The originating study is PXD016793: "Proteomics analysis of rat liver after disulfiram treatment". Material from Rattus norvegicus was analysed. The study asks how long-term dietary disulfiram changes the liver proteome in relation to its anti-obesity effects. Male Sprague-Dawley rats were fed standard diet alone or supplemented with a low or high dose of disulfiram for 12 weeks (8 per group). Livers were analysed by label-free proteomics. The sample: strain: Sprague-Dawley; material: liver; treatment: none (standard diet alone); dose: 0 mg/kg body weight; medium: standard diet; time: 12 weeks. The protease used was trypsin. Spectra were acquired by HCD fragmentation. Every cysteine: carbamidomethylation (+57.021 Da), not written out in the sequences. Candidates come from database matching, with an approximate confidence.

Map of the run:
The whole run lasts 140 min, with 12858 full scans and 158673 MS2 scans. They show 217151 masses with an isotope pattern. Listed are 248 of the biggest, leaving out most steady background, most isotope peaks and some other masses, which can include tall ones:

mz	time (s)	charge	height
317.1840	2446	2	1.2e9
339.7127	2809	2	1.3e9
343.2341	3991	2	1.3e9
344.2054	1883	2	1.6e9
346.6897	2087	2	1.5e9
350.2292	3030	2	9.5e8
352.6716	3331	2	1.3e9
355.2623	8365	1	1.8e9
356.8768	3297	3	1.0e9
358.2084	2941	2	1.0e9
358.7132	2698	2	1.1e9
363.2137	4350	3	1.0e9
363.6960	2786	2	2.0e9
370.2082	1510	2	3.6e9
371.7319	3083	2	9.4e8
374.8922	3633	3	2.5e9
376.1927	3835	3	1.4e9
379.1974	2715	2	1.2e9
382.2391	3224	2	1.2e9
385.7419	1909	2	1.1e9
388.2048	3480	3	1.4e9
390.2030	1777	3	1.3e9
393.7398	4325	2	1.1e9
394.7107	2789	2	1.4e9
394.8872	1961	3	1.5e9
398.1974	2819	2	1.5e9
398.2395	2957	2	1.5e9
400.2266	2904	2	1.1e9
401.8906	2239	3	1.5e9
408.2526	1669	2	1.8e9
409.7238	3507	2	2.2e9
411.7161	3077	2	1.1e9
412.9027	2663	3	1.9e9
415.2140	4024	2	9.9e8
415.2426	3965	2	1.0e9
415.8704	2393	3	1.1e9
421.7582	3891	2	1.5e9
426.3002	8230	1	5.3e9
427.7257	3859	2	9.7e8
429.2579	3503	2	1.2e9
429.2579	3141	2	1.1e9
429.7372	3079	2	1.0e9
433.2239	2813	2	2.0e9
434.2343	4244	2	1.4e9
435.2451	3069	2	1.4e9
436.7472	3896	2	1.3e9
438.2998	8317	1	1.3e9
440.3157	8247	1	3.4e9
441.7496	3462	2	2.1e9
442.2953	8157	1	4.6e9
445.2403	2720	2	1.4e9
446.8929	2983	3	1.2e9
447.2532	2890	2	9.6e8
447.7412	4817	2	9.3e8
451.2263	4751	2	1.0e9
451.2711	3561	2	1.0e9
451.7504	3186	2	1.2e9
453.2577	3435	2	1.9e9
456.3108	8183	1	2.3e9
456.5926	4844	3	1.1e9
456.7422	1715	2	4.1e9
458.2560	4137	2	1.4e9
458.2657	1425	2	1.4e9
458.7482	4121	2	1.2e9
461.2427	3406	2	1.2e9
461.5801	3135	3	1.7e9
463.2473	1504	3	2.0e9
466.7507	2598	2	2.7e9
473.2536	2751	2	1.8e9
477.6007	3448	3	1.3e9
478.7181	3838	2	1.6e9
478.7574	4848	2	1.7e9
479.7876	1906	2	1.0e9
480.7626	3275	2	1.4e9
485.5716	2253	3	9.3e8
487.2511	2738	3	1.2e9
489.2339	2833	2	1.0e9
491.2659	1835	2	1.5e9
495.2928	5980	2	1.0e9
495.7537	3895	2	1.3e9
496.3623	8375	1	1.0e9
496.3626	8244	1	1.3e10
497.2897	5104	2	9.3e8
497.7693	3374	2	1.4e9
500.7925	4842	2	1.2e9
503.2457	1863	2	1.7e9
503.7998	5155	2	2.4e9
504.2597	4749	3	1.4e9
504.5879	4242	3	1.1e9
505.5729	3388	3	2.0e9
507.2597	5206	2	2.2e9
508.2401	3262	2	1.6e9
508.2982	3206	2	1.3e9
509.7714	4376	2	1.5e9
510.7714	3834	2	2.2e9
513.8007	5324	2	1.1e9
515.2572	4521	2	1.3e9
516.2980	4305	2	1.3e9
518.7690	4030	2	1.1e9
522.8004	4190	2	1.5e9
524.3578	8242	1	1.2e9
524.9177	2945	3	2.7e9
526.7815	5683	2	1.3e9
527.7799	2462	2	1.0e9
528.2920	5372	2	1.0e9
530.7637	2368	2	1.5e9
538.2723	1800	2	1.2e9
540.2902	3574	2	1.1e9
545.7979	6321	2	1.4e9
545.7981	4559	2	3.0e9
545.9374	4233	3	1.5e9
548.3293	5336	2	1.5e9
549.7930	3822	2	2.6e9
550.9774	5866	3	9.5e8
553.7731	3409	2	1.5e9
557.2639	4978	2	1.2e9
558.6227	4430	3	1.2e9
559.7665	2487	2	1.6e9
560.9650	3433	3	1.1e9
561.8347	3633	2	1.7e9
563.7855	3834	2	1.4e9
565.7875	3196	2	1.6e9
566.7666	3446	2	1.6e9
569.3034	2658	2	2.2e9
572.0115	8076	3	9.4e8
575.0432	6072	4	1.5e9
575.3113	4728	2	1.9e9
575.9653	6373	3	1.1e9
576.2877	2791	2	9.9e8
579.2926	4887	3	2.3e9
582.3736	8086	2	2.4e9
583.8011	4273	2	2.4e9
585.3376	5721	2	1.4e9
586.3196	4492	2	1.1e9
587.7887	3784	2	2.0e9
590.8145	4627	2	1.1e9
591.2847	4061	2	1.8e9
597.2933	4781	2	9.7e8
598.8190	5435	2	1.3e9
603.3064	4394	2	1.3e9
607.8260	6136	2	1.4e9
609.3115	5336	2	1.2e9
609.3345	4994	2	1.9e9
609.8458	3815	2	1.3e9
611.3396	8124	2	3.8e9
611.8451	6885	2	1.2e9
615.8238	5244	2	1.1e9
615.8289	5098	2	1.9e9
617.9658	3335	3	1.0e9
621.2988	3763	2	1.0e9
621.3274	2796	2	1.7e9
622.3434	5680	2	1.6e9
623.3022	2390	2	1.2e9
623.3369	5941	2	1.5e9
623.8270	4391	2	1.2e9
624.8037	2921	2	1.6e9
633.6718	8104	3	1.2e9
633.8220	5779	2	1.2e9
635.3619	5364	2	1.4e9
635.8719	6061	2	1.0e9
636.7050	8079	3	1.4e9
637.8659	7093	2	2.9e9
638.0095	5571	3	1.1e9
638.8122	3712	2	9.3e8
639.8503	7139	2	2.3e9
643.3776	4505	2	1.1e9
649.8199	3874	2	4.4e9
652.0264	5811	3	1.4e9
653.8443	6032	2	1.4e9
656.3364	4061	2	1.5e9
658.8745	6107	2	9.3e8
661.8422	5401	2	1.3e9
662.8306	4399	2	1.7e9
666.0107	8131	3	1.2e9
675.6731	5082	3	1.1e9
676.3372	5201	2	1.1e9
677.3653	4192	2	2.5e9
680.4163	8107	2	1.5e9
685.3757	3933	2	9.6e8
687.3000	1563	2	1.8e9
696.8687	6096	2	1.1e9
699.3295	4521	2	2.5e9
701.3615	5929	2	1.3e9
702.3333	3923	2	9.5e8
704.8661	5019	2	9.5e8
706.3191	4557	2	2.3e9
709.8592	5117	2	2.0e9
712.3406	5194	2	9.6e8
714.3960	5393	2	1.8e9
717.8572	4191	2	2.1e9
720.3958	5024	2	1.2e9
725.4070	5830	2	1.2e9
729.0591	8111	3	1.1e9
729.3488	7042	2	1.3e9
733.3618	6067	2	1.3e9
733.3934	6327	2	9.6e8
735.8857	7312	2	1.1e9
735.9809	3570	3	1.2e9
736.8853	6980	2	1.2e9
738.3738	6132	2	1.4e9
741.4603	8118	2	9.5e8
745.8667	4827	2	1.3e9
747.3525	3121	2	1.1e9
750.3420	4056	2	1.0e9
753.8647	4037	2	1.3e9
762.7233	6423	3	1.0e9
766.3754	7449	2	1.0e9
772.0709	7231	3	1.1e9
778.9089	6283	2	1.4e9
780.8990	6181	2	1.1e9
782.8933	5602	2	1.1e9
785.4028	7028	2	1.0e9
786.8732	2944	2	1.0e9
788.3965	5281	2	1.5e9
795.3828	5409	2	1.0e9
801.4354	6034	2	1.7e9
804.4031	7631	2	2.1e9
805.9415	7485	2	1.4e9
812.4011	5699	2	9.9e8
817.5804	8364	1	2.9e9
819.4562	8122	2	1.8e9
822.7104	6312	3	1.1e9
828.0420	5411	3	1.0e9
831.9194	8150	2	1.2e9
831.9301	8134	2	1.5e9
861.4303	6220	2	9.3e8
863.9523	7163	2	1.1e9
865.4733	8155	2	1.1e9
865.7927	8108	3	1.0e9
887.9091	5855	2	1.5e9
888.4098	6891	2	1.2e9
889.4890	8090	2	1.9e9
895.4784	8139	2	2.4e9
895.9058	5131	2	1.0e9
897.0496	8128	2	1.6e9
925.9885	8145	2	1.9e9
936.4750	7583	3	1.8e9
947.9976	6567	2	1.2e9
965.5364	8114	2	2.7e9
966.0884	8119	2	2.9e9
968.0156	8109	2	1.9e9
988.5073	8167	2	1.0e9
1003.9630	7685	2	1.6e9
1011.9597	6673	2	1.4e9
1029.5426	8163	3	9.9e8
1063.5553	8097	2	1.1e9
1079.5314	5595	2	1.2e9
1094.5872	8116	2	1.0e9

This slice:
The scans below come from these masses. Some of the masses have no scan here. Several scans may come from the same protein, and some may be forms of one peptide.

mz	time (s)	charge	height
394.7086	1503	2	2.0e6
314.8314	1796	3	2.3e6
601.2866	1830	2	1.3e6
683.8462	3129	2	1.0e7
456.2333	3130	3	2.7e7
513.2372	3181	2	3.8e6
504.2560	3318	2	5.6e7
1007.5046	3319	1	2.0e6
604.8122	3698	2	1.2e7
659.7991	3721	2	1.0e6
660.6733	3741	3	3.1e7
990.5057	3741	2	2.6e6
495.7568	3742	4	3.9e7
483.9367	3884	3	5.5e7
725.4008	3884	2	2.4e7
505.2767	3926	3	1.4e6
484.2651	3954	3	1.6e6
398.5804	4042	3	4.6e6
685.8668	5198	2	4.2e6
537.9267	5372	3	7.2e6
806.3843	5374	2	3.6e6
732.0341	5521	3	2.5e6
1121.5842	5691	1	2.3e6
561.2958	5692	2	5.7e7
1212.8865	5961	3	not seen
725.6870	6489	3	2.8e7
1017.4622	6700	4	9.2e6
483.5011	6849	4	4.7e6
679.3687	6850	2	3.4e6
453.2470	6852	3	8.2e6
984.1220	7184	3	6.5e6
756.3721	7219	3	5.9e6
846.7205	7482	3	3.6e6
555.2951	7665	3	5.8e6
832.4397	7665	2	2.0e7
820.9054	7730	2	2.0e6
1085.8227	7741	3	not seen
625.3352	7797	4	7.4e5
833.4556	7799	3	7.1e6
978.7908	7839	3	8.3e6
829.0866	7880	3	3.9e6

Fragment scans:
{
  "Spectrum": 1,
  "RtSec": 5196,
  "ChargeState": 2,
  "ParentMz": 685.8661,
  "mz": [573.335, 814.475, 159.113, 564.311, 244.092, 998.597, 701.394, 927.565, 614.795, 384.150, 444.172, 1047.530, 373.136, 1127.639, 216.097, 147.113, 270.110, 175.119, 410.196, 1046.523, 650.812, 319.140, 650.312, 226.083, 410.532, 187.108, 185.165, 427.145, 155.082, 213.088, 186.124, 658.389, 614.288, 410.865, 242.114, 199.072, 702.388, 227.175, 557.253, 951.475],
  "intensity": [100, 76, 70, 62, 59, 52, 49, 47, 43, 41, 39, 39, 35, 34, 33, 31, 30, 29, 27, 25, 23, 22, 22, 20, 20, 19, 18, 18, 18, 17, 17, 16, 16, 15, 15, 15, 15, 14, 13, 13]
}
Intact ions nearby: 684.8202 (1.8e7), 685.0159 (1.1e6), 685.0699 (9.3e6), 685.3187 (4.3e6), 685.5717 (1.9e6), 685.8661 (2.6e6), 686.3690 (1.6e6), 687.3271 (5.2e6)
Match: NEEALLQPSLTR (99%)
Matched peaks: 175.119 = y1 | 573.335 = y5 | 701.394 = y6 | 814.475 = y7 | 927.565 = y8 | 998.597 = y9 | 1127.639 = y10 | 244.092 = b2 | 373.136 = b3 | 444.172 = b4 | 557.253 = b5 | 226.083 = b2-H2O | 427.145 = b4-NH3 | 216.097 = a2 | 227.175 = int LL

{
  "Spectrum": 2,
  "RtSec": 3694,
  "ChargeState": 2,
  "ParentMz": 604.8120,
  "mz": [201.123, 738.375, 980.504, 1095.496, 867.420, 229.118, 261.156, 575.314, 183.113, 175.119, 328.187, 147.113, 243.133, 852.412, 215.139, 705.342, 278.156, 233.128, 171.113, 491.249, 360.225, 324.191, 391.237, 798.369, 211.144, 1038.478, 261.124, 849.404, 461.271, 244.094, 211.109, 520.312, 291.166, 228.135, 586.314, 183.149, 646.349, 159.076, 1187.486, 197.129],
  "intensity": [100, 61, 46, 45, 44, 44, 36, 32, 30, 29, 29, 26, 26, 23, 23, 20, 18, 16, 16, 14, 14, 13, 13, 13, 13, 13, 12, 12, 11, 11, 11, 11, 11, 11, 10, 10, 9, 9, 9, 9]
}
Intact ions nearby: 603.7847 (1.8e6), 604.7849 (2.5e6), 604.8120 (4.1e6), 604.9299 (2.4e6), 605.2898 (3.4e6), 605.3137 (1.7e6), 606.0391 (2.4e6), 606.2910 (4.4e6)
Match: EVLEYNTVGGK (99%)
Matched peaks: 147.113 = y1 | 261.156 = y3 | 360.225 = y4 | 461.271 = y5 | 575.314 = y6 | 738.375 = y7 | 867.420 = y8 | 980.504 = y9 | 229.118 = b2 | 849.404 = b7 | 211.109 = b2-H2O | 324.191 = b3-H2O | 201.123 = a2 | 215.139 = int LE-CO | 243.133 = int LE

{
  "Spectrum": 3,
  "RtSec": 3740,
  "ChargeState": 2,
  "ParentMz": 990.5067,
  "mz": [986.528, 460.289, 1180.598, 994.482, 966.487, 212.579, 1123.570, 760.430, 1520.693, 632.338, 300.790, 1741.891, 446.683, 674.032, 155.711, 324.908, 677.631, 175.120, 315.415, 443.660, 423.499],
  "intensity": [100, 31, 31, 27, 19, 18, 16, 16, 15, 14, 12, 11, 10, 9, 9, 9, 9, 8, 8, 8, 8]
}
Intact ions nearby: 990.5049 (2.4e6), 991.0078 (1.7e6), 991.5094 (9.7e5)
Match: VLTEDELGHPEKGDAITR (90%)
Matched peaks: 175.120 = y1 | 460.289 = y4 | 632.338 = y6 | 760.430 = y7 | 986.528 = y9 | 1123.570 = y10 | 1180.598 = y11 | 994.482 = b9 | 1520.693 = b14 | 966.487 = a9

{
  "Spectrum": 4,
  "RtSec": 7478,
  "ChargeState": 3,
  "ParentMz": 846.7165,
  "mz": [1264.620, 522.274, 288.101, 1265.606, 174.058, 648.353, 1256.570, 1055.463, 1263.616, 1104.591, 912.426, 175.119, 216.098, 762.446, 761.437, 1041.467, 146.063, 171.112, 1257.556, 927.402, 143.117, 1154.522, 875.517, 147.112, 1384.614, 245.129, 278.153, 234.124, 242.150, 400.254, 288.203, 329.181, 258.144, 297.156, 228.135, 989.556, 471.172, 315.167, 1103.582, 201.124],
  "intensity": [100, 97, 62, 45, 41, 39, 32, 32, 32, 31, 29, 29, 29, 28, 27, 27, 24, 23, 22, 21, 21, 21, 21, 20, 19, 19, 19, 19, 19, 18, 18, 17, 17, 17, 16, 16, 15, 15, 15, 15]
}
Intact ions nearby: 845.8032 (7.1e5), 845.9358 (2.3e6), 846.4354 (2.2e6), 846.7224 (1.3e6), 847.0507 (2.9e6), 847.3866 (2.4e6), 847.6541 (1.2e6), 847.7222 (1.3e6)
Match: no peptide assigned
Seems to contain ions of: VASGICDNLLTCVIR [z=2] - 171.112 = b2 | 175.119 = y1 | 258.144 = b3 | 288.203 = y2 | 315.167 = b4 | 648.353 = y5 | 761.437 = y6 | 1103.582 = y9 | 1263.616 = y10

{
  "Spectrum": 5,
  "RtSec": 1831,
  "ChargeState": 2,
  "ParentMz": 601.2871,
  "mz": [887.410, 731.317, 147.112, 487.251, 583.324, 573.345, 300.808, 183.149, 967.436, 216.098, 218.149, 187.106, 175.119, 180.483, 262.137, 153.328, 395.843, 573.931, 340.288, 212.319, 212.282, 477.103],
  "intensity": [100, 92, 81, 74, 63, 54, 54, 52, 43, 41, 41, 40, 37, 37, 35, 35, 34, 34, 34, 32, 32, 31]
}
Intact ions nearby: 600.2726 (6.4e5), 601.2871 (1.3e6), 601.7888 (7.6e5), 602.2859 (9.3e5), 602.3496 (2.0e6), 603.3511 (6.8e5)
Match: VSQGVEDGPDAK (99%)
Matched peaks: 147.112 = y1 | 218.149 = y2 | 487.251 = y5 | 731.317 = y7 | 887.410 = y9 | 187.106 = b2

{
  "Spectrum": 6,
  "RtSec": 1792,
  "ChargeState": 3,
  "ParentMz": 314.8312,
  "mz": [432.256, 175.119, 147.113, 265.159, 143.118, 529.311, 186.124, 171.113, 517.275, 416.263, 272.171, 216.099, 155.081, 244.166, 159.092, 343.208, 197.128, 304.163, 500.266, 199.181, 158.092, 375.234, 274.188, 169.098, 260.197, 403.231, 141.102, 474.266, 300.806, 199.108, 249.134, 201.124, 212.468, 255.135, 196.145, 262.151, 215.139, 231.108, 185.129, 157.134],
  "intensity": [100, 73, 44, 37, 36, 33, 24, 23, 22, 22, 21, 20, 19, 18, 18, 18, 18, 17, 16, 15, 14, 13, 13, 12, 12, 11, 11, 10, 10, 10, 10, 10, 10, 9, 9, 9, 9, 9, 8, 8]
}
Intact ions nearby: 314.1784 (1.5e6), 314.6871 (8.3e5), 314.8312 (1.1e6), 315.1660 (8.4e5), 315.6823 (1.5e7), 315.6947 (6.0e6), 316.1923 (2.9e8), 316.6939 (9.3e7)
Match: VFGPTHER (75%) or something else (25%)
Matched peaks: 175.119 = y1 | 304.163 = b3 | 158.092 = y1-NH3

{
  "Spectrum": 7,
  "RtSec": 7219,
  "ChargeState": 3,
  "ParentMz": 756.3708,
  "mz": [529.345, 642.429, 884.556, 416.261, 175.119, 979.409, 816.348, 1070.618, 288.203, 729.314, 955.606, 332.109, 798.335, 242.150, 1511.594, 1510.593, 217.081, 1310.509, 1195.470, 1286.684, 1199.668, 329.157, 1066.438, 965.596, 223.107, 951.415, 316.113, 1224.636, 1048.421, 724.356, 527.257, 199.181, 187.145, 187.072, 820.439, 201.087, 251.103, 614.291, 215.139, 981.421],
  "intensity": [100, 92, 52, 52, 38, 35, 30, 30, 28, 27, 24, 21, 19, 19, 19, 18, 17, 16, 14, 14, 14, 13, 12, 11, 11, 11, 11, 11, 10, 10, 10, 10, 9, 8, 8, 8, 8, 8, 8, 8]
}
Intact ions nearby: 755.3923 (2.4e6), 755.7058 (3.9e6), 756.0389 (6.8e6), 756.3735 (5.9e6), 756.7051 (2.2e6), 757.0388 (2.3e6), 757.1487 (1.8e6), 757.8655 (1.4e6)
Match: GRDPTSDSYSEDAELLLQIR via the M+2 peak (99%)
Matched peaks: 175.119 = y1 | 288.203 = y2 | 416.261 = y3 | 529.345 = y4 | 642.429 = y5 | 884.556 = y7 | 1070.618 = y9 | 1199.668 = y10 | 1286.684 = y11 | 329.157 = b3 | 527.257 = b5 | 614.291 = b6 | 729.314 = b7 | 816.348 = b8 | 979.409 = b9 | 1066.438 = b10 | 1310.509 = b12 | 1510.593 = b14 | 798.335 = b8-H2O | 1048.421 = b10-H2O | 951.415 = a9 | 187.072 = int DA | 201.087 = int AE | 217.081 = int SE | 223.107 = int SY-CO | 242.150 = int LQ | 251.103 = int SY | 316.113 = int EDA | 332.109 = int SED | 1511.594 = b14 13C

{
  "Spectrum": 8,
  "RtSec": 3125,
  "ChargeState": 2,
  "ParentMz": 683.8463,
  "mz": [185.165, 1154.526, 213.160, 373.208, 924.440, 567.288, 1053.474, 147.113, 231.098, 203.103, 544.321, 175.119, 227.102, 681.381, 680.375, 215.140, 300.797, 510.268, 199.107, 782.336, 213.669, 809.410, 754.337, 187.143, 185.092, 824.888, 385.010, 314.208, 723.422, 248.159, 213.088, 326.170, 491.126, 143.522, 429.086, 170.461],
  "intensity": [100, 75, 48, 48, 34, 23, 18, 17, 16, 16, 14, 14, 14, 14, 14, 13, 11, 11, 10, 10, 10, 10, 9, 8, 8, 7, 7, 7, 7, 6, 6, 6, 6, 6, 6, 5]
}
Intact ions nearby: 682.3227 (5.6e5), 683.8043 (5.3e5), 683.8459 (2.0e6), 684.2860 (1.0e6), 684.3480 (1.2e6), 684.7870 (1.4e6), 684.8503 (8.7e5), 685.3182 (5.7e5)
Relative to scan 3, this peptide measures about 613.32 Da lighter. Shifted by that mass: scan 3's y7 to 147.113 (y1 here), y9 to 373.208 (y3 here), y11 to 567.288 (y5 here).
Match: VLTEDELGHPEK (99%)
Matched peaks: 147.113 = y1 | 373.208 = y3 | 510.268 = y4 | 567.288 = y5 | 680.375 = y6 | 809.410 = y7 | 924.440 = y8 | 1053.474 = y9 | 1154.526 = y10 | 213.160 = b2 | 314.208 = b3 | 185.165 = a2 | 187.143 = int LT-CO | 199.107 = int PE-CO | 203.103 = int TE-CO | 213.088 = int TE-H2O | 215.140 = int LT | 227.102 = int PE | 231.098 = int TE

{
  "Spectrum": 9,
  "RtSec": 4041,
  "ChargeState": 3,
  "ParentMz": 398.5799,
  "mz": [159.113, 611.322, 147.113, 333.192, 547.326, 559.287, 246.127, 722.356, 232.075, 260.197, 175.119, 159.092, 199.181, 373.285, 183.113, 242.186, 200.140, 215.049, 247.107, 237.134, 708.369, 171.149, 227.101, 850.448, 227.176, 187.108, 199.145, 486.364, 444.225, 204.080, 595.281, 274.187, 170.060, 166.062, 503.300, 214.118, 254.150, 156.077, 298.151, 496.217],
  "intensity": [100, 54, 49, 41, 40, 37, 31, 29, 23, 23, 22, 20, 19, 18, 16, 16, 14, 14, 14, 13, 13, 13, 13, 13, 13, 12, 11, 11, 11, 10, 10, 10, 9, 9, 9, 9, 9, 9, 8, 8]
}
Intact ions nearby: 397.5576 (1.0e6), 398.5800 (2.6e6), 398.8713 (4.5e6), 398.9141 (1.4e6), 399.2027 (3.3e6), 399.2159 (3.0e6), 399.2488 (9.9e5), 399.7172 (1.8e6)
Match: VHKDDLILLK (99%)
Matched peaks: 147.113 = y1 | 260.197 = y2 | 373.285 = y3 | 486.364 = y4 | 237.134 = b2 | 595.281 = b5 | 298.151 = b5^2+ | 708.369 = b6 | 242.186 = y2-H2O

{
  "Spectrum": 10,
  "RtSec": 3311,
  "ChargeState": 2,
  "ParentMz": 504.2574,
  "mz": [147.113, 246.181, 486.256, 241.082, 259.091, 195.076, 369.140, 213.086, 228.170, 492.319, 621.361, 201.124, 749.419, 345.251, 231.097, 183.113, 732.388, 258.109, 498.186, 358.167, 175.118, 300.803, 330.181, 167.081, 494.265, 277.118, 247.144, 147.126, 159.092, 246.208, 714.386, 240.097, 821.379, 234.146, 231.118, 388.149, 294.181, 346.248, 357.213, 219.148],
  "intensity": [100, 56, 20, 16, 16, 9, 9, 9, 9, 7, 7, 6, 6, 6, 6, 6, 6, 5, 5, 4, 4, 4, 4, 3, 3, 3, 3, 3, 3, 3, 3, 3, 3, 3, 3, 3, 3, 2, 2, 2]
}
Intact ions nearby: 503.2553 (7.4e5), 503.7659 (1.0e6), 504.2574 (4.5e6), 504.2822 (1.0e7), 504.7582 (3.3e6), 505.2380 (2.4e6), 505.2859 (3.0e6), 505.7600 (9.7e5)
Match: EEQEFVVK (99%)
Matched peaks: 147.113 = y1 | 246.181 = y2 | 345.251 = y3 | 492.319 = y4 | 621.361 = y5 | 749.419 = y6 | 259.091 = b2 | 228.170 = y2-H2O | 732.388 = y6-NH3 | 241.082 = b2-H2O | 369.140 = b3-H2O | 498.186 = b4-H2O | 231.097 = a2 | 219.148 = int FV-CO | 240.097 = int EQ-H2O | 247.144 = int FV | 258.109 = int EQ | 277.118 = int EF

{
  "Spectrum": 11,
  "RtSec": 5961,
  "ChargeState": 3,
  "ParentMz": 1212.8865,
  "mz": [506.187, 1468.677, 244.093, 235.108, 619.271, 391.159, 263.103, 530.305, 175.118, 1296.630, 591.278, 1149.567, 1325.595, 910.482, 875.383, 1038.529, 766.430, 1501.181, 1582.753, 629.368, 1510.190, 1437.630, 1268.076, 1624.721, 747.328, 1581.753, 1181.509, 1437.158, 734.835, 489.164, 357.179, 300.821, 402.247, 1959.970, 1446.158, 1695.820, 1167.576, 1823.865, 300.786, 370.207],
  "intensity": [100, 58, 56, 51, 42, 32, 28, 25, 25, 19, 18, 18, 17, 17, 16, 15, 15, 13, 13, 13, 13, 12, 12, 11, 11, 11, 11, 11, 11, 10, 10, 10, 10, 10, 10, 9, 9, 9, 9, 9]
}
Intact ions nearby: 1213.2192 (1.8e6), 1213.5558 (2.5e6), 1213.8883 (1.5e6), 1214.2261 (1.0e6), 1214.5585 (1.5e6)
Match: DFQDIQQLDSEENDHQLIGDEEQGSHVQNLR (99%)
Matched peaks: 175.118 = y1 | 402.247 = y3 | 530.305 = y4 | 629.368 = y5 | 766.430 = y6 | 910.482 = y8 | 1038.529 = y9 | 1167.576 = y10 | 1296.630 = y11 | 1468.677 = y13 | 734.835 = y13^2+ | 1581.753 = y14 | 1959.970 = y17 | 263.103 = b2 | 391.159 = b3 | 506.187 = b4 | 619.271 = b5 | 747.328 = b6 | 875.383 = b7 | 1149.567 = y10-H2O | 1437.158 = y25-NH3^2+ | 1501.181 = y26-NH3^2+ | 489.164 = b4-NH3 | 235.108 = a2 | 591.278 = a5 | 244.093 = int QD | 370.207 = int IQQ | 1582.753 = y14 13C

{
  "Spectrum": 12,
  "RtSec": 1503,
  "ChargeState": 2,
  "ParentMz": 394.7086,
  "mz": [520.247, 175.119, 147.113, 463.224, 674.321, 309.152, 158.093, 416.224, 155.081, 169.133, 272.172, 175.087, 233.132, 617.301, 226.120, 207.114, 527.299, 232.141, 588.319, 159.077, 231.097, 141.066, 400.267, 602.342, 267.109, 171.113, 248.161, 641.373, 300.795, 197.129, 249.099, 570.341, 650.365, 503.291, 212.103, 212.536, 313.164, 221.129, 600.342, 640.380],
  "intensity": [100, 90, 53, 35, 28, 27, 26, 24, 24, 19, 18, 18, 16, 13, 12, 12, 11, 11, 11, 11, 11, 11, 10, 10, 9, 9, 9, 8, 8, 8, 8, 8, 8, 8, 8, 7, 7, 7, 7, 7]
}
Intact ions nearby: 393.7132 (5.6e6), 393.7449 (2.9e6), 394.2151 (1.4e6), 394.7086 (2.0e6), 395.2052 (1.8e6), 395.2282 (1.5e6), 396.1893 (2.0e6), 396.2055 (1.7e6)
Match: LGPGGGSSR via the M+1 peak (99%)
Matched peaks: 175.119 = y1 | 463.224 = y5 | 520.247 = y6 | 617.301 = y7 | 309.152 = y7^2+ | 674.321 = y8 | 171.113 = b2 | 158.093 = y1-NH3 | 155.081 = int GP | 212.103 = int GPG

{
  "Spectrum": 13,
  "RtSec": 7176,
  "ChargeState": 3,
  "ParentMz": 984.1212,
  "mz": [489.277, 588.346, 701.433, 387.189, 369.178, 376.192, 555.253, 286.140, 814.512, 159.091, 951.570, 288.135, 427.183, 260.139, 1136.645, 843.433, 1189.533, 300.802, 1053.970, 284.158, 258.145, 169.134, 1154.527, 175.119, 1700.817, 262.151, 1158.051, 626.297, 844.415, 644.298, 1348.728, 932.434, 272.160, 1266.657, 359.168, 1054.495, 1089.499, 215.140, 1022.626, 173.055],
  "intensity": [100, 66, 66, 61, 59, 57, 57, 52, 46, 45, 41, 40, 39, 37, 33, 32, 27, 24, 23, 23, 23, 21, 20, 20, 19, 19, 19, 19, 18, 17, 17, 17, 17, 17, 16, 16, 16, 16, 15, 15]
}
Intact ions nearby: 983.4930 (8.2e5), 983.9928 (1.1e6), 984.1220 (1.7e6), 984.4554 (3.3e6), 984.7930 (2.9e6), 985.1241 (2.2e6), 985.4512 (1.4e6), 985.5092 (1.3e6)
Match: DGLTWAEADQYCQM(ox)ENAHLLVINSR (99%)
Matched peaks: 175.119 = y1 | 262.151 = y2 | 376.192 = y3 | 489.277 = y4 | 588.346 = y5 | 701.433 = y6 | 814.512 = y7 | 951.570 = y8 | 1022.626 = y9 | 1136.645 = y10 | 1700.817 = y14 | 932.434 = y15^2+ | 1053.970 = y17^2+ | 1089.499 = y18^2+ | 1189.533 = y20^2+ | 173.055 = b2 | 286.140 = b3 | 387.189 = b4 | 644.298 = b6 | 359.168 = y3-NH3 | 1348.728 = y12-CH4SO | 369.178 = b4-H2O | 555.253 = b5-H2O | 626.297 = b6-H2O | 258.145 = a3 | 215.140 = int LT | 260.139 = int TW-CO | 272.160 = int GLT | 288.135 = int TW | 159.091 = W immonium

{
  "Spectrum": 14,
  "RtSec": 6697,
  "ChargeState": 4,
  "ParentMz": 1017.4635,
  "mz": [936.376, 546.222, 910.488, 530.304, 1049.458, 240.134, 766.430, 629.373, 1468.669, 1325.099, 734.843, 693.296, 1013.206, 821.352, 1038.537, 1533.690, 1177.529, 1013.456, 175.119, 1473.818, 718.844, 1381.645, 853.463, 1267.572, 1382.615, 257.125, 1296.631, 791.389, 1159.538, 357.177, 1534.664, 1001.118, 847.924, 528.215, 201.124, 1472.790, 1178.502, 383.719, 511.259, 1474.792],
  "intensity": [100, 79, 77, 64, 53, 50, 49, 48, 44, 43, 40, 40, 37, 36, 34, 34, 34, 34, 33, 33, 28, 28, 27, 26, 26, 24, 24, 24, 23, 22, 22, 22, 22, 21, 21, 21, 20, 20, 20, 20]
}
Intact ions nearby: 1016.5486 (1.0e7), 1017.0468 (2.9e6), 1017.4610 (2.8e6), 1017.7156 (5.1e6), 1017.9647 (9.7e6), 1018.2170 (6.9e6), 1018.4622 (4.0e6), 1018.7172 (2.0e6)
Against scan 11, this peptide measures about 430.19 Da heavier. Shared peaks include scan 11's y4, y5, y6, y8, y9, y11, y13 and y13^2+. Shifted by that mass: scan 11's b2 to 693.296 (b5 here), b3 to 821.352 (b6 here), b4 to 936.376 (b7 here), b5 to 1049.458 (b8 here), b6 to 1177.529 (b9 here).
Match: (ac)-MEKDFQDIQQLDSEENDHQLIGDEEQGSHVQNLR (99%)
Matched peaks: 175.119 = y1 | 530.304 = y4 | 629.373 = y5 | 766.430 = y6 | 383.719 = y6^2+ | 853.463 = y7 | 910.488 = y8 | 1038.537 = y9 | 1296.631 = y11 | 1468.669 = y13 | 734.843 = y13^2+ | 791.389 = y14^2+ | 847.924 = y15^2+ | 1159.538 = y20^2+ | 1267.572 = y22^2+ | 1325.099 = y23^2+ | 1381.645 = y24^2+ | 546.222 = b4 | 693.296 = b5 | 821.352 = b6 | 936.376 = b7 | 1049.458 = b8 | 1177.529 = b9 | 1533.690 = b12 | 511.259 = y9-NH3^2+ | 528.215 = b4-H2O | 1178.502 = b19-NH3^2+ | 1013.206 = precursor-NH3^4+ | 257.125 = int QQ | 357.177 = int QDI | 1013.456 = precursor-NH3^4+ 13C

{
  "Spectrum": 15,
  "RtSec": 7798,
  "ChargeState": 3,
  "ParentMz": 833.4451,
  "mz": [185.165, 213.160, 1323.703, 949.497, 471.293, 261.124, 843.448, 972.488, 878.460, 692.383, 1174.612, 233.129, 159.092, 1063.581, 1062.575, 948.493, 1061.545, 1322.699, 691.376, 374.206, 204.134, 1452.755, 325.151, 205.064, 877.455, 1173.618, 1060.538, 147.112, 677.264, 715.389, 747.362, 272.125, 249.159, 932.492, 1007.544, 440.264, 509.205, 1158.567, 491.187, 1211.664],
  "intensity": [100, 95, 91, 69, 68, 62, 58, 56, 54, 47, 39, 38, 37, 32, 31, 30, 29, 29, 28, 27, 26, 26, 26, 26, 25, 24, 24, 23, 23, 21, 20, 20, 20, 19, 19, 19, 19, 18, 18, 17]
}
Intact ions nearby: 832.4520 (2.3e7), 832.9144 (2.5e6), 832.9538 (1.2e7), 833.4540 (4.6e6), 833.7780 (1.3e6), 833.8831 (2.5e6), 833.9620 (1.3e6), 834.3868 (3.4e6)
Match: EAAAAATAEFLQLHLESVEELKK (60%) or something else (40%)
Matched peaks: 147.112 = y1 | 1211.664 = y10 | 1007.544 = y17^2+ | 272.125 = b3 | 877.455 = b17^2+ | 948.493 = y16-NH3^2+ | 325.151 = b4-H2O

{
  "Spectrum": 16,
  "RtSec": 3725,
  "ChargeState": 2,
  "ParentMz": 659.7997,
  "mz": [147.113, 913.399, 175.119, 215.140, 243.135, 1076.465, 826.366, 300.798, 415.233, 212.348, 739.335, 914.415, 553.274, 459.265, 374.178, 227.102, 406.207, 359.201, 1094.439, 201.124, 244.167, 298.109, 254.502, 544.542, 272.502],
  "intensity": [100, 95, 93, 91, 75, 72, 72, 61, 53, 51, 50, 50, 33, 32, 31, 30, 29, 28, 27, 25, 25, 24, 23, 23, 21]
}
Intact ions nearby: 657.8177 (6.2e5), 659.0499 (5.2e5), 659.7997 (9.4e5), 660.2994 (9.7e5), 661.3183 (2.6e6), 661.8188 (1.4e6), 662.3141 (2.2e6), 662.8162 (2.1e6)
Match: ELYSSGEFSSGR (99%)
Matched peaks: 175.119 = y1 | 406.207 = y4 | 553.274 = y5 | 739.335 = y7 | 826.366 = y8 | 1076.465 = y10 | 243.135 = b2 | 913.399 = b8 | 215.140 = a2

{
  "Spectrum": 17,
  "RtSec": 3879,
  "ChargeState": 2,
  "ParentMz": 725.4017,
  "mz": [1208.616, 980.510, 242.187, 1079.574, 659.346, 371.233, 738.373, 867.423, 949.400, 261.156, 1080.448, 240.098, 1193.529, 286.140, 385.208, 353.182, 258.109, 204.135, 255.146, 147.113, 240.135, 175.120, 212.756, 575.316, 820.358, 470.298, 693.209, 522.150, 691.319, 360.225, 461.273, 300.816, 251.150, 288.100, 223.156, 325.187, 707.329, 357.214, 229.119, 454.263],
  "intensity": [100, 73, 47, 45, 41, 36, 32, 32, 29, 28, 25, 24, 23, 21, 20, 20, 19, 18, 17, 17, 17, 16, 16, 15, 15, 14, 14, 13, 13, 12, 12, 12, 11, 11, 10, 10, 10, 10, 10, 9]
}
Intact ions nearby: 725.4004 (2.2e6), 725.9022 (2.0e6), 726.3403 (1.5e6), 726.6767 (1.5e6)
Against scan 2, the neutral mass is about 241.18 Da heavier. Recurring here: that scan's y1, y3, y4, y5, y6, y7, y8 and y9. Moved by the same mass: that scan's b2 to 470.298 (b4 here).
Match: IKEVLEYNTVGGK (99%)
Matched peaks: 147.113 = y1 | 204.135 = y2 | 261.156 = y3 | 360.225 = y4 | 461.273 = y5 | 575.316 = y6 | 738.373 = y7 | 867.423 = y8 | 980.510 = y9 | 1079.574 = y10 | 1208.616 = y11 | 242.187 = b2 | 371.233 = b3 | 470.298 = b4 | 229.119 = int EV | 357.214 = int KEV

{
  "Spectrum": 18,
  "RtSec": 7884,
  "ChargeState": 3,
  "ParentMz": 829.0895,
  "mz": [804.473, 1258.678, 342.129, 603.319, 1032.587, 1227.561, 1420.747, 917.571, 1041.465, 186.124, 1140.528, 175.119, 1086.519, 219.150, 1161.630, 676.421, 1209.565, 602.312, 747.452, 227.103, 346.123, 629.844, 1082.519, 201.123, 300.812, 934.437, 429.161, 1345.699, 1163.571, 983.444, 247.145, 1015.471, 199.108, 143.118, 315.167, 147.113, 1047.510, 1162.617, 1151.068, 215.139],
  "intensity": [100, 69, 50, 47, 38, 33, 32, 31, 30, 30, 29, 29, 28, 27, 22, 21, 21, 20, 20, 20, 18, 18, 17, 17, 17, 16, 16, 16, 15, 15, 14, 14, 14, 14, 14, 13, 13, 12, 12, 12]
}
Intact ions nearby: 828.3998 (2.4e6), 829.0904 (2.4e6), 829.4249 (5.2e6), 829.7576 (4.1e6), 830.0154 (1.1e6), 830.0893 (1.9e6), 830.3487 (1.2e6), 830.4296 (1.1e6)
Match: GLTM(ox)LDHEQVSPEDLGAQFLIR (90%)
Matched peaks: 175.119 = y1 | 676.421 = y5 | 747.452 = y6 | 804.473 = y7 | 1032.587 = y9 | 1161.630 = y10 | 1258.678 = y11 | 629.844 = y11^2+ | 1345.699 = y12 | 1041.465 = b9 | 1140.528 = b10 | 1227.561 = b11 | 1163.571 = b11-CH4SO | 1209.565 = b11-H2O | 143.118 = a2 | 199.108 = int PE-CO | 215.139 = int LT | 227.103 = int PE | 315.167 = int QVS | 342.129 = int PED | 429.161 = int SPED

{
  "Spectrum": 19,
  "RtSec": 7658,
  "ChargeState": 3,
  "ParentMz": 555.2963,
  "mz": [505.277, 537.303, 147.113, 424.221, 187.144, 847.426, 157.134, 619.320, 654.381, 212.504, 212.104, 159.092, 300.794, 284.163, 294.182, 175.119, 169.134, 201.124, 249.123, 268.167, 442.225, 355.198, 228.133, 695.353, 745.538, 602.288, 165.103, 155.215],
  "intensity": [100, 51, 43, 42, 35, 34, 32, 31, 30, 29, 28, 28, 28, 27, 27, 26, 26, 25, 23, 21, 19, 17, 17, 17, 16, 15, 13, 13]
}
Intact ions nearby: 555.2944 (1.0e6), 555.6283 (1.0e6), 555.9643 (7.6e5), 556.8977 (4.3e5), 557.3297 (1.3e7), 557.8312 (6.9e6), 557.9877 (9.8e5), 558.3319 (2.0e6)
Match: SPVASIVYDLNPNFK (99%)
Matched peaks: 147.113 = y1 | 294.182 = y2 | 505.277 = y4 | 619.320 = y5 | 847.426 = y7 | 424.221 = y7^2+ | 284.163 = b3 | 355.198 = b4 | 442.225 = b5 | 654.381 = b7 | 602.288 = y5-NH3 | 537.303 = b6-H2O | 201.124 = int SI | 212.104 = int NP | 228.133 = int LN | 268.167 = int PVA

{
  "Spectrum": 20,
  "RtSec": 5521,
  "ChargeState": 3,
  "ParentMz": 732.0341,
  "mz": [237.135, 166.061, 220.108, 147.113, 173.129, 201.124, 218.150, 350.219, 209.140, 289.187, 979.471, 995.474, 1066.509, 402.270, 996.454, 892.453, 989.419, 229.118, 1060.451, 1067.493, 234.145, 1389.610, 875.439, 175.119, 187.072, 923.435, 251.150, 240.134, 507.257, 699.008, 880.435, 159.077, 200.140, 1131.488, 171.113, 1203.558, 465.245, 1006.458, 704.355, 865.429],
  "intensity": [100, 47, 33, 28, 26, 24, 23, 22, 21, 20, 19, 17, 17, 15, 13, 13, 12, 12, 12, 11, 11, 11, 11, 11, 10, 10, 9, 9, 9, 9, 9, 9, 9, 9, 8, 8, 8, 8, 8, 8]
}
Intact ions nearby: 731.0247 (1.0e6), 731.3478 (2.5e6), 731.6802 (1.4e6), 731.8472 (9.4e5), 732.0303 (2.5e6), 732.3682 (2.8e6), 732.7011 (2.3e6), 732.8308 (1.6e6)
Match: VHLDIQVGEHAN(deam)DYAEIAAK (98%)
Matched peaks: 147.113 = y1 | 218.150 = y2 | 289.187 = y3 | 402.270 = y4 | 880.435 = y8 | 995.474 = y9 | 1066.509 = y10 | 1203.558 = y11 | 1389.610 = y13 | 865.429 = y16^2+ | 979.471 = y18^2+ | 699.008 = y19^3+ | 237.135 = b2 | 350.219 = b3 | 465.245 = b4 | 200.140 = y2-H2O | 201.124 = y2-NH3 | 209.140 = a2 | 159.077 = int GE-CO | 187.072 = int GE | 229.118 = int LD | 251.150 = int HL

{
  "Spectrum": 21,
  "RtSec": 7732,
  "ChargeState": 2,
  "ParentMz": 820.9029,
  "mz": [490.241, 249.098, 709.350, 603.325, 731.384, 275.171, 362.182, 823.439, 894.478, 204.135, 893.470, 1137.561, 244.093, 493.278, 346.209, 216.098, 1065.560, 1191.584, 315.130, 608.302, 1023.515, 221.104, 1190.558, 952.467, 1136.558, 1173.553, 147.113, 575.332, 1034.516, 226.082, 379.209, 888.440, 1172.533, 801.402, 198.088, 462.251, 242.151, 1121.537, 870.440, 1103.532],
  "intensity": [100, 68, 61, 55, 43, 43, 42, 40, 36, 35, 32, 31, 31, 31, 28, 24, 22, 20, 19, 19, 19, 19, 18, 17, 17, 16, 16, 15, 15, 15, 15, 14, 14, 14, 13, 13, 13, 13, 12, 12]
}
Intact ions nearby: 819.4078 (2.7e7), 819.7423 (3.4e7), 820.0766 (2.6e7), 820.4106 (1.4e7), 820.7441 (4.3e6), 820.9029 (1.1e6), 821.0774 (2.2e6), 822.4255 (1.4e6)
Match: GTADMVLAELYVSDR via the M+1 peak (55%) or DLKSSLSSSETSSQGK (5%) or something else (40%)
Matched peaks (first sequence): 952.467 = y8 | 1065.560 = y9

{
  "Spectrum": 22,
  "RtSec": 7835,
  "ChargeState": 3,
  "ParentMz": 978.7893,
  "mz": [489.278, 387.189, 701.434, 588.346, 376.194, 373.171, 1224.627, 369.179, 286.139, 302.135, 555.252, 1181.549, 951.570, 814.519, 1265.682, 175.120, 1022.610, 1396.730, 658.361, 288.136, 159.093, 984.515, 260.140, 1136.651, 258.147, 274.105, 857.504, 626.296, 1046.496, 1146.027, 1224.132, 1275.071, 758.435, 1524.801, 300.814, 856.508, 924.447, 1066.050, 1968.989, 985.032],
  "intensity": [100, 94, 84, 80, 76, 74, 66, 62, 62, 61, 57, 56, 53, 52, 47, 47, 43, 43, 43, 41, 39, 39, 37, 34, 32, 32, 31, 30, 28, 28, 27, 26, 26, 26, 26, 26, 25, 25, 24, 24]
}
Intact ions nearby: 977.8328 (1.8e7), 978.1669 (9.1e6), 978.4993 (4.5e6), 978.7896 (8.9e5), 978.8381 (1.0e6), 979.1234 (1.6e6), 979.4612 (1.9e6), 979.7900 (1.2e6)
Against scan 13, the neutral mass is about 16.00 Da lighter. Shared peaks include that scan's y3, y4, y5, y6, y7, y8, y9 and y10. Moved by the same mass, divided by the ion's charge: scan 13's y15^2+ to 924.447, y20^2+ to 1181.549.
Match: DGLTWAEADQYCQMENAHLLVINSR (99%)
Matched peaks: 175.120 = y1 | 376.194 = y3 | 489.278 = y4 | 588.346 = y5 | 701.434 = y6 | 814.519 = y7 | 951.570 = y8 | 1022.610 = y9 | 1136.651 = y10 | 1265.682 = y11 | 1396.730 = y12 | 1524.801 = y13 | 924.447 = y15^2+ | 1146.027 = y19^2+ | 1181.549 = y20^2+ | 286.139 = b3 | 387.189 = b4 | 369.179 = b4-H2O | 555.252 = b5-H2O | 626.296 = b6-H2O | 258.147 = a3 | 260.140 = int TW-CO | 288.136 = int TW | 159.093 = W immonium

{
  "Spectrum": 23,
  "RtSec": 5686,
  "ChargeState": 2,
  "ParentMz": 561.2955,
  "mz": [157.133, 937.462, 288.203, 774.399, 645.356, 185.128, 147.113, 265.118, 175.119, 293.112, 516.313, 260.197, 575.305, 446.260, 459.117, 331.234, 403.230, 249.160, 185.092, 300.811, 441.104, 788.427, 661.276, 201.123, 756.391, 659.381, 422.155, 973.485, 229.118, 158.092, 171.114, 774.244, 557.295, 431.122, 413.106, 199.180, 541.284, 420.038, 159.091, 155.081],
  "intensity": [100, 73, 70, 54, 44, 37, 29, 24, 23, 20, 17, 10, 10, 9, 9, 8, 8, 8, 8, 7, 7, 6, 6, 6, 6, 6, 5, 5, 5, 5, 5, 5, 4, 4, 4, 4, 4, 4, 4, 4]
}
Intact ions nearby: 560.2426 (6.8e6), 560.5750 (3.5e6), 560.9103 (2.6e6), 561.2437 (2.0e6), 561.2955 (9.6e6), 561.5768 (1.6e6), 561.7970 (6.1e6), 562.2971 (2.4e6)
Match: ALYEELDLR (99%)
Matched peaks: 175.119 = y1 | 288.203 = y2 | 403.230 = y3 | 516.313 = y4 | 645.356 = y5 | 774.399 = y6 | 937.462 = y7 | 185.128 = b2 | 158.092 = y1-NH3 | 756.391 = y6-H2O | 157.133 = a2 | 201.123 = int LD-CO | 229.118 = int LD | 265.118 = int YE-CO | 293.112 = int YE | 422.155 = int YEE

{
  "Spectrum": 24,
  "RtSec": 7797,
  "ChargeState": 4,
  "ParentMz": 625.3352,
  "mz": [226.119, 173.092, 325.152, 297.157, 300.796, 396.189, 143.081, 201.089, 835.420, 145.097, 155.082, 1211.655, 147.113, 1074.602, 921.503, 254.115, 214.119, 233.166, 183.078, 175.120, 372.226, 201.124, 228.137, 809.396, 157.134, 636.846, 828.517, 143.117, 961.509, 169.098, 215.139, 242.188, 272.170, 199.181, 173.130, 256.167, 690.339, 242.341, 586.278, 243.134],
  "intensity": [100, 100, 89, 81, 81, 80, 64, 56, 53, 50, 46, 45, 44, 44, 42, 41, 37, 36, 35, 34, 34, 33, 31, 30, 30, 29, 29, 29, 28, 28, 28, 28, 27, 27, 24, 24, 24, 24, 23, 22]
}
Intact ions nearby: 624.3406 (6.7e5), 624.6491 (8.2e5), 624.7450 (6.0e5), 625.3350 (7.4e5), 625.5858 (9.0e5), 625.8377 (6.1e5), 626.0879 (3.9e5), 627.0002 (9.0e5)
Match: EAAAAATAEFLQLHLESVEELKK (90%)
Matched peaks: 147.113 = y1 | 961.509 = y8 | 1074.602 = y9 | 1211.655 = y10 | 921.503 = y15^2+ | 201.089 = b2 | 586.278 = b7 | 183.078 = b2-H2O | 254.115 = b3-H2O | 325.152 = b4-H2O | 396.189 = b5-H2O | 173.092 = a2 | 214.119 = int AAA

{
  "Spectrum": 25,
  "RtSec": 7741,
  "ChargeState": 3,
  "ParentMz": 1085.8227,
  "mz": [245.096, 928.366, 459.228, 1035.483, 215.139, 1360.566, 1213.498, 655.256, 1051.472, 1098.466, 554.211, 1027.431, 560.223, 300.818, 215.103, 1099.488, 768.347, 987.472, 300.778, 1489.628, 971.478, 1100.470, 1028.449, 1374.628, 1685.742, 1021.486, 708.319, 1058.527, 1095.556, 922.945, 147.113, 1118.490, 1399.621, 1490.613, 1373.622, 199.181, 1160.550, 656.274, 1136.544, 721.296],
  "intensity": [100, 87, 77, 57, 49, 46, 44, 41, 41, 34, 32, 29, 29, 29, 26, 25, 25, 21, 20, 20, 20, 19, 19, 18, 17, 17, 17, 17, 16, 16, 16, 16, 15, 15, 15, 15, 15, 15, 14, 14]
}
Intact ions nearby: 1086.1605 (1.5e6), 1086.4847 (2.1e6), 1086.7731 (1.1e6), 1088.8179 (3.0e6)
Match: VDTEDIEKKPESFFTEFDAVCLTCCSK (99%)
Matched peaks: 147.113 = y1 | 554.211 = y4 | 655.256 = y5 | 768.347 = y6 | 928.366 = y7 | 1027.431 = y8 | 1098.466 = y9 | 1213.498 = y10 | 1360.566 = y11 | 1489.628 = y12 | 215.103 = b2 | 560.223 = b5 | 1058.527 = b9

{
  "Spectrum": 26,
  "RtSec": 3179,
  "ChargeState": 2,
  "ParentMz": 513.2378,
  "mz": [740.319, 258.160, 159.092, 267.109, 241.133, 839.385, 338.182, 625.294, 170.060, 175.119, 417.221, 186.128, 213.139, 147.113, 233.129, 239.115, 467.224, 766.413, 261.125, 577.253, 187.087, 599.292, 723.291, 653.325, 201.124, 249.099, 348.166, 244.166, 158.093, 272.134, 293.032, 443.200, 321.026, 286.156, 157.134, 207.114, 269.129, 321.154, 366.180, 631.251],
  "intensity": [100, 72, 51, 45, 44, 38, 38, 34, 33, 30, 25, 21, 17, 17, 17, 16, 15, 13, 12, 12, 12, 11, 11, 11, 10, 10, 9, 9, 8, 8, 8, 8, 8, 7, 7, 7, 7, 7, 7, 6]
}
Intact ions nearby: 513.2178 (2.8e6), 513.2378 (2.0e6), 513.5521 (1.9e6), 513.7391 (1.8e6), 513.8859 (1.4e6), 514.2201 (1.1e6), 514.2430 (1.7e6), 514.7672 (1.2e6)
Match: WVDGTEYR (99%)
Matched peaks: 175.119 = y1 | 338.182 = y2 | 467.224 = y3 | 625.294 = y5 | 740.319 = y6 | 839.385 = y7 | 286.156 = b2 | 158.093 = y1-NH3 | 321.154 = y2-NH3 | 723.291 = y6-NH3 | 258.160 = a2 | 159.092 = W immonium

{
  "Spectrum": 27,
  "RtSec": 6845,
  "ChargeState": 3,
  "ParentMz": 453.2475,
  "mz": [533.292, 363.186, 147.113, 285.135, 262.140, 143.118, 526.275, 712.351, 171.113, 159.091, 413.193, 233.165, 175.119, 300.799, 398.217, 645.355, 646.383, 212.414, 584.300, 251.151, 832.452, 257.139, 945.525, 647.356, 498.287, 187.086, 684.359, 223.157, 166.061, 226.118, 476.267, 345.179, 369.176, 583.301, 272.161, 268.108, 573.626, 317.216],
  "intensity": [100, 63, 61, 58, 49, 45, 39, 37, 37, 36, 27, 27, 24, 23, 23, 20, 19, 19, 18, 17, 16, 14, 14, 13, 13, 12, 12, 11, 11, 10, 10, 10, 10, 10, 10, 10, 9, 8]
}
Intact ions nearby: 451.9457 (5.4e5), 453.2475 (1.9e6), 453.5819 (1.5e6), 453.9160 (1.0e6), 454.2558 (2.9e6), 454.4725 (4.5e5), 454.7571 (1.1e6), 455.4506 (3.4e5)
Match: GAFHIWIGLTDK (99%)
Matched peaks: 147.113 = y1 | 262.140 = y2 | 363.186 = y3 | 476.267 = y4 | 533.292 = y5 | 646.383 = y6 | 832.452 = y7 | 945.525 = y8 | 413.193 = b4 | 526.275 = b5 | 712.351 = b6 | 345.179 = y3-H2O | 684.359 = a6 | 143.118 = int IG-CO | 171.113 = int IG | 223.157 = int HI-CO | 251.151 = int HI | 257.139 = int FH-CO | 272.161 = int GLT | 285.135 = int FH | 398.217 = int FHI | 584.300 = int FHIW | 159.091 = W immonium

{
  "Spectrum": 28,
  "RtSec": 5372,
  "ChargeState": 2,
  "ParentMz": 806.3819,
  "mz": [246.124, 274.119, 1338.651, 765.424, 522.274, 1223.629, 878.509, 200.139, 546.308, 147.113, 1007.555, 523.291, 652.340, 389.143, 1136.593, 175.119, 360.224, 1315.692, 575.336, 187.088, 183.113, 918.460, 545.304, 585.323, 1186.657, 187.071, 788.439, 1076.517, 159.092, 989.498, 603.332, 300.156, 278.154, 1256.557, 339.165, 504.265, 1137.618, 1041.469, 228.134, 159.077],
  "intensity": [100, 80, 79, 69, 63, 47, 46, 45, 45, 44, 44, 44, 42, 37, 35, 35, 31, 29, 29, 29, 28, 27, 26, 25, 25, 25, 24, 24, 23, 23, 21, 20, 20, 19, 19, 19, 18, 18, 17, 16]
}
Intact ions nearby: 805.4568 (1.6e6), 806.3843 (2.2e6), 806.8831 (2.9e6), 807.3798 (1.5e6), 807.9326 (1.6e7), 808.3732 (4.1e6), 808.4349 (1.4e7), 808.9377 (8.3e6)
Match: SWDSEEILEGYKR (90%)
Matched peaks: 175.119 = y1 | 523.291 = y4 | 652.340 = y5 | 765.424 = y6 | 878.509 = y7 | 1007.555 = y8 | 1136.593 = y9 | 1223.629 = y10 | 1338.651 = y11 | 274.119 = b2 | 389.143 = b3 | 246.124 = a2 | 159.077 = int EG-CO | 187.071 = int EG | 300.156 = int LEG | 159.092 = W immonium

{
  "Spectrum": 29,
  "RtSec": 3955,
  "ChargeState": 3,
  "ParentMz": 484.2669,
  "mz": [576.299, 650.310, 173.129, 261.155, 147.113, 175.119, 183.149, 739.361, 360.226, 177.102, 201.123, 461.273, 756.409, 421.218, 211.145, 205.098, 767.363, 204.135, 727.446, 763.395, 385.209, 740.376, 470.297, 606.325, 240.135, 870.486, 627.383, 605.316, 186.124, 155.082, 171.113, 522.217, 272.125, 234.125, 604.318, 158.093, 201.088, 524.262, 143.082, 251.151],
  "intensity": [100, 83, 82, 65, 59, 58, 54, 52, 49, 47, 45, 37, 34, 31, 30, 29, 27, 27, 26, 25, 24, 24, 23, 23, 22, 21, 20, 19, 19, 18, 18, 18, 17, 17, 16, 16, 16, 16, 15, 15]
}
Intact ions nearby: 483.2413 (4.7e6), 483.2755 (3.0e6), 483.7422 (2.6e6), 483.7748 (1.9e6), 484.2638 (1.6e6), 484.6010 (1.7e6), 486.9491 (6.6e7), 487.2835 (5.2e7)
Compared with scan 17, the neutral mass is about 0.99 Da heavier. The peaks in common include scan 17's b4, y1, y2, y3, y4 and y5. Shifted by that mass: that scan's y6 to 576.299, y7 to 739.361.
Match: IKEVLEYN(deam)TVGGK (99%)
Matched peaks: 147.113 = y1 | 204.135 = y2 | 261.155 = y3 | 360.226 = y4 | 461.273 = y5 | 576.299 = y6 | 739.361 = y7 | 470.297 = b4 | 186.124 = y2-H2O

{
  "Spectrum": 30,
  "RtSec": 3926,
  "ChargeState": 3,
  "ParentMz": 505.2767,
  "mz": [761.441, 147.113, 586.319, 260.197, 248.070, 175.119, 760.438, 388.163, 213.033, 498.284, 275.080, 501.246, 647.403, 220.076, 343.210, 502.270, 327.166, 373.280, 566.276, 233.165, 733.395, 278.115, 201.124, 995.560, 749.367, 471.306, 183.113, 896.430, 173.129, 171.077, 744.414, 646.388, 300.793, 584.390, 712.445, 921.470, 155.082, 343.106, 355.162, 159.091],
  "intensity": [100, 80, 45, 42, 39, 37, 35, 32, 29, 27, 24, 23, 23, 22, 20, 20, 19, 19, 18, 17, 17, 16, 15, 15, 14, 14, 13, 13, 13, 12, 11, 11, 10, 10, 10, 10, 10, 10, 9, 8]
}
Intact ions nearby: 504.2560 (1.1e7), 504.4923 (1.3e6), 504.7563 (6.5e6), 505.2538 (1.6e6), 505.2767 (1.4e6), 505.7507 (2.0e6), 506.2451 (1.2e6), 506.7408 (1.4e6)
Match: QSGVFPGEQIKPAR (90%)
Matched peaks: 175.119 = y1 | 343.210 = y3 | 471.306 = y4 | 584.390 = y5 | 712.445 = y6 | 995.560 = y9 | 498.284 = y9^2+ | 586.319 = b11^2+ | 355.162 = b4-NH3 | 501.246 = b5-H2O

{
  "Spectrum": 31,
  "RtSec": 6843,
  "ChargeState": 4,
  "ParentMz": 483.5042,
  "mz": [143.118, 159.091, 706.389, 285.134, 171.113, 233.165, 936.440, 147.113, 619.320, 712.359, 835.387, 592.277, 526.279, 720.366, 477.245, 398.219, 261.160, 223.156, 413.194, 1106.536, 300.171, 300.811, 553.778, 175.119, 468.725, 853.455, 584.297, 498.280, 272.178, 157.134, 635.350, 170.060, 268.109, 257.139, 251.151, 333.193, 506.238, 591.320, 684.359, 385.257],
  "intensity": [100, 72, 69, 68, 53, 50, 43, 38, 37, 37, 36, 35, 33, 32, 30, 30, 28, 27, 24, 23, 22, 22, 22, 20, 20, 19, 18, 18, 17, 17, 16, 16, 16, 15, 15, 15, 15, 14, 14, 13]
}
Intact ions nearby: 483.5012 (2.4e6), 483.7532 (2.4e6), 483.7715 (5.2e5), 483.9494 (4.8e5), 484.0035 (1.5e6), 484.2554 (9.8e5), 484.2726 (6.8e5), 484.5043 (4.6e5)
Compared with scan 27, this peptide measures about 573.27 Da heavier. Shared peaks include that scan's b4, b5, b6 and y1. Shifted by that mass: that scan's y2 to 835.387 (y7 here), y3 to 936.440 (y8 here), y5 to 1106.536 (y10 here).
Match: GAFHIWIGLTDKDGSWK (90%)
Matched peaks: 147.113 = y1 | 333.193 = y2 | 477.245 = y4 | 592.277 = y5 | 720.366 = y6 | 835.387 = y7 | 936.440 = y8 | 468.725 = y8^2+ | 1106.536 = y10 | 553.778 = y10^2+ | 413.194 = b4 | 526.279 = b5 | 712.359 = b6 | 498.280 = b9^2+ | 684.359 = a6 | 398.219 = int FHI | 584.297 = int FHIW | 159.091 = W immonium

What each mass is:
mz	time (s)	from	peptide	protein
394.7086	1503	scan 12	LGPGGGSSR via the M+1 peak	Tmem11
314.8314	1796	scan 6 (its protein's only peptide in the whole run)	VFGPTHER (uncertain)	Dpagt1, if the peptide is right (rests on one peptide)
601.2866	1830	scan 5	VSQGVEDGPDAK	Sae1
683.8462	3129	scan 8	VLTEDELGHPEK	Fdps
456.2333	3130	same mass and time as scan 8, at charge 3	VLTEDELGHPEK	Fdps
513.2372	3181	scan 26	WVDGTEYR	Asgr2
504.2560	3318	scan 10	EEQEFVVK	Asgr2
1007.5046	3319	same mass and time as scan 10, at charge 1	EEQEFVVK	Asgr2
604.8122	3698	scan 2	EVLEYNTVGGK	Fdps
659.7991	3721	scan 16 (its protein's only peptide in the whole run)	ELYSSGEFSSGR	Ints4 (rests on one peptide)
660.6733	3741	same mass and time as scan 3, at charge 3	VLTEDELGHPEKGDAITR	Fdps
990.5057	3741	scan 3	VLTEDELGHPEKGDAITR	Fdps
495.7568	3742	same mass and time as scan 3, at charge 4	VLTEDELGHPEKGDAITR	Fdps
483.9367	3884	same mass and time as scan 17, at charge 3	IKEVLEYNTVGGK	Fdps
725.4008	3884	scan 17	IKEVLEYNTVGGK	Fdps
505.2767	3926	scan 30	QSGVFPGEQIKPAR	Agpat3
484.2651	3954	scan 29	IKEVLEYN(deam)TVGGK	Fdps
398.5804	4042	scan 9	VHKDDLILLK	Stx17
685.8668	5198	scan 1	NEEALLQPSLTR	Stx17
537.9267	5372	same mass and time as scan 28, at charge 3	SWDSEEILEGYKR	Nars1
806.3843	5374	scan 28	SWDSEEILEGYKR	Nars1
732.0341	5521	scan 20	VHLDIQVGEHAN(deam)DYAEIAAK	Tmed9
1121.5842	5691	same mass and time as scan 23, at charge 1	ALYEELDLR	Fdps
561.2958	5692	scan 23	ALYEELDLR	Fdps
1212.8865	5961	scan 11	DFQDIQQLDSEENDHQLIGDEEQGSHVQNLR	Asgr2
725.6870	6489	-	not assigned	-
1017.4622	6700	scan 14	(ac)-MEKDFQDIQQLDSEENDHQLIGDEEQGSHVQNLR	Asgr2
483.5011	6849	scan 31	GAFHIWIGLTDKDGSWK	Asgr2
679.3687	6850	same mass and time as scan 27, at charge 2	GAFHIWIGLTDK	Asgr2
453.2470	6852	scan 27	GAFHIWIGLTDK	Asgr2
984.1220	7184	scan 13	DGLTWAEADQYCQM(ox)ENAHLLVINSR	Asgr2
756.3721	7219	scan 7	GRDPTSDSYSEDAELLLQIR via the M+2 peak	Sae1
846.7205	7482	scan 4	not assigned	-
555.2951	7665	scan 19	SPVASIVYDLNPNFK	Nars1
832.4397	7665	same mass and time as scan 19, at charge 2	SPVASIVYDLNPNFK	Nars1
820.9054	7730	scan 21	GTADMVLAELYVSDR via the M+1 peak (uncertain)	Nars1, if the peptide is right
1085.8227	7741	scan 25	VDTEDIEKKPESFFTEFDAVCLTCCSK	Sae1
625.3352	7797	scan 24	EAAAAATAEFLQLHLESVEELKK	Stx17
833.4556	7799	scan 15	EAAAAATAEFLQLHLESVEELKK (uncertain)	Stx17, if the peptide is right
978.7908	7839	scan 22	DGLTWAEADQYCQMENAHLLVINSR	Asgr2
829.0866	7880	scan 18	GLTM(ox)LDHEQVSPEDLGAQFLIR	Sae1

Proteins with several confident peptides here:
- Scans 1, 9 and 24: 3 peptides of Syntaxin-17 (Stx17, Q9Z158). These scans cover residues 79-88, 96-118 and 122-133 of its 301 residues. Scan 15 may belong here too.
- Scans 2, 3, 8, 17, 23 and 29: 5 peptides of Farnesyl pyrophosphate synthase (Fdps, P05369). These scans cover residues 27-57 and 303-311 of its 353 residues.
- Scans 5, 7, 18 and 25: 4 peptides of SUMO-activating enzyme subunit 1 (Sae1, Q6AXQ0). These scans cover residues 65-86, 113-139, 187-198 and 257-276 of its 349 residues.
- Scans 10, 11, 13, 14, 22, 26, 27 and 31: 7 peptides of Asialoglycoprotein receptor 2 (Asgr2, P08290). These scans cover residues 1-34, 187-219 and 222-246 of its 301 residues.
- Scans 19 and 28: 2 peptides of Asparagine--tRNA ligase, cytoplasmic (Nars1, F1LPV0). These scans cover residues 379-393 and 490-502 of its 559 residues. Scan 21 may belong here too.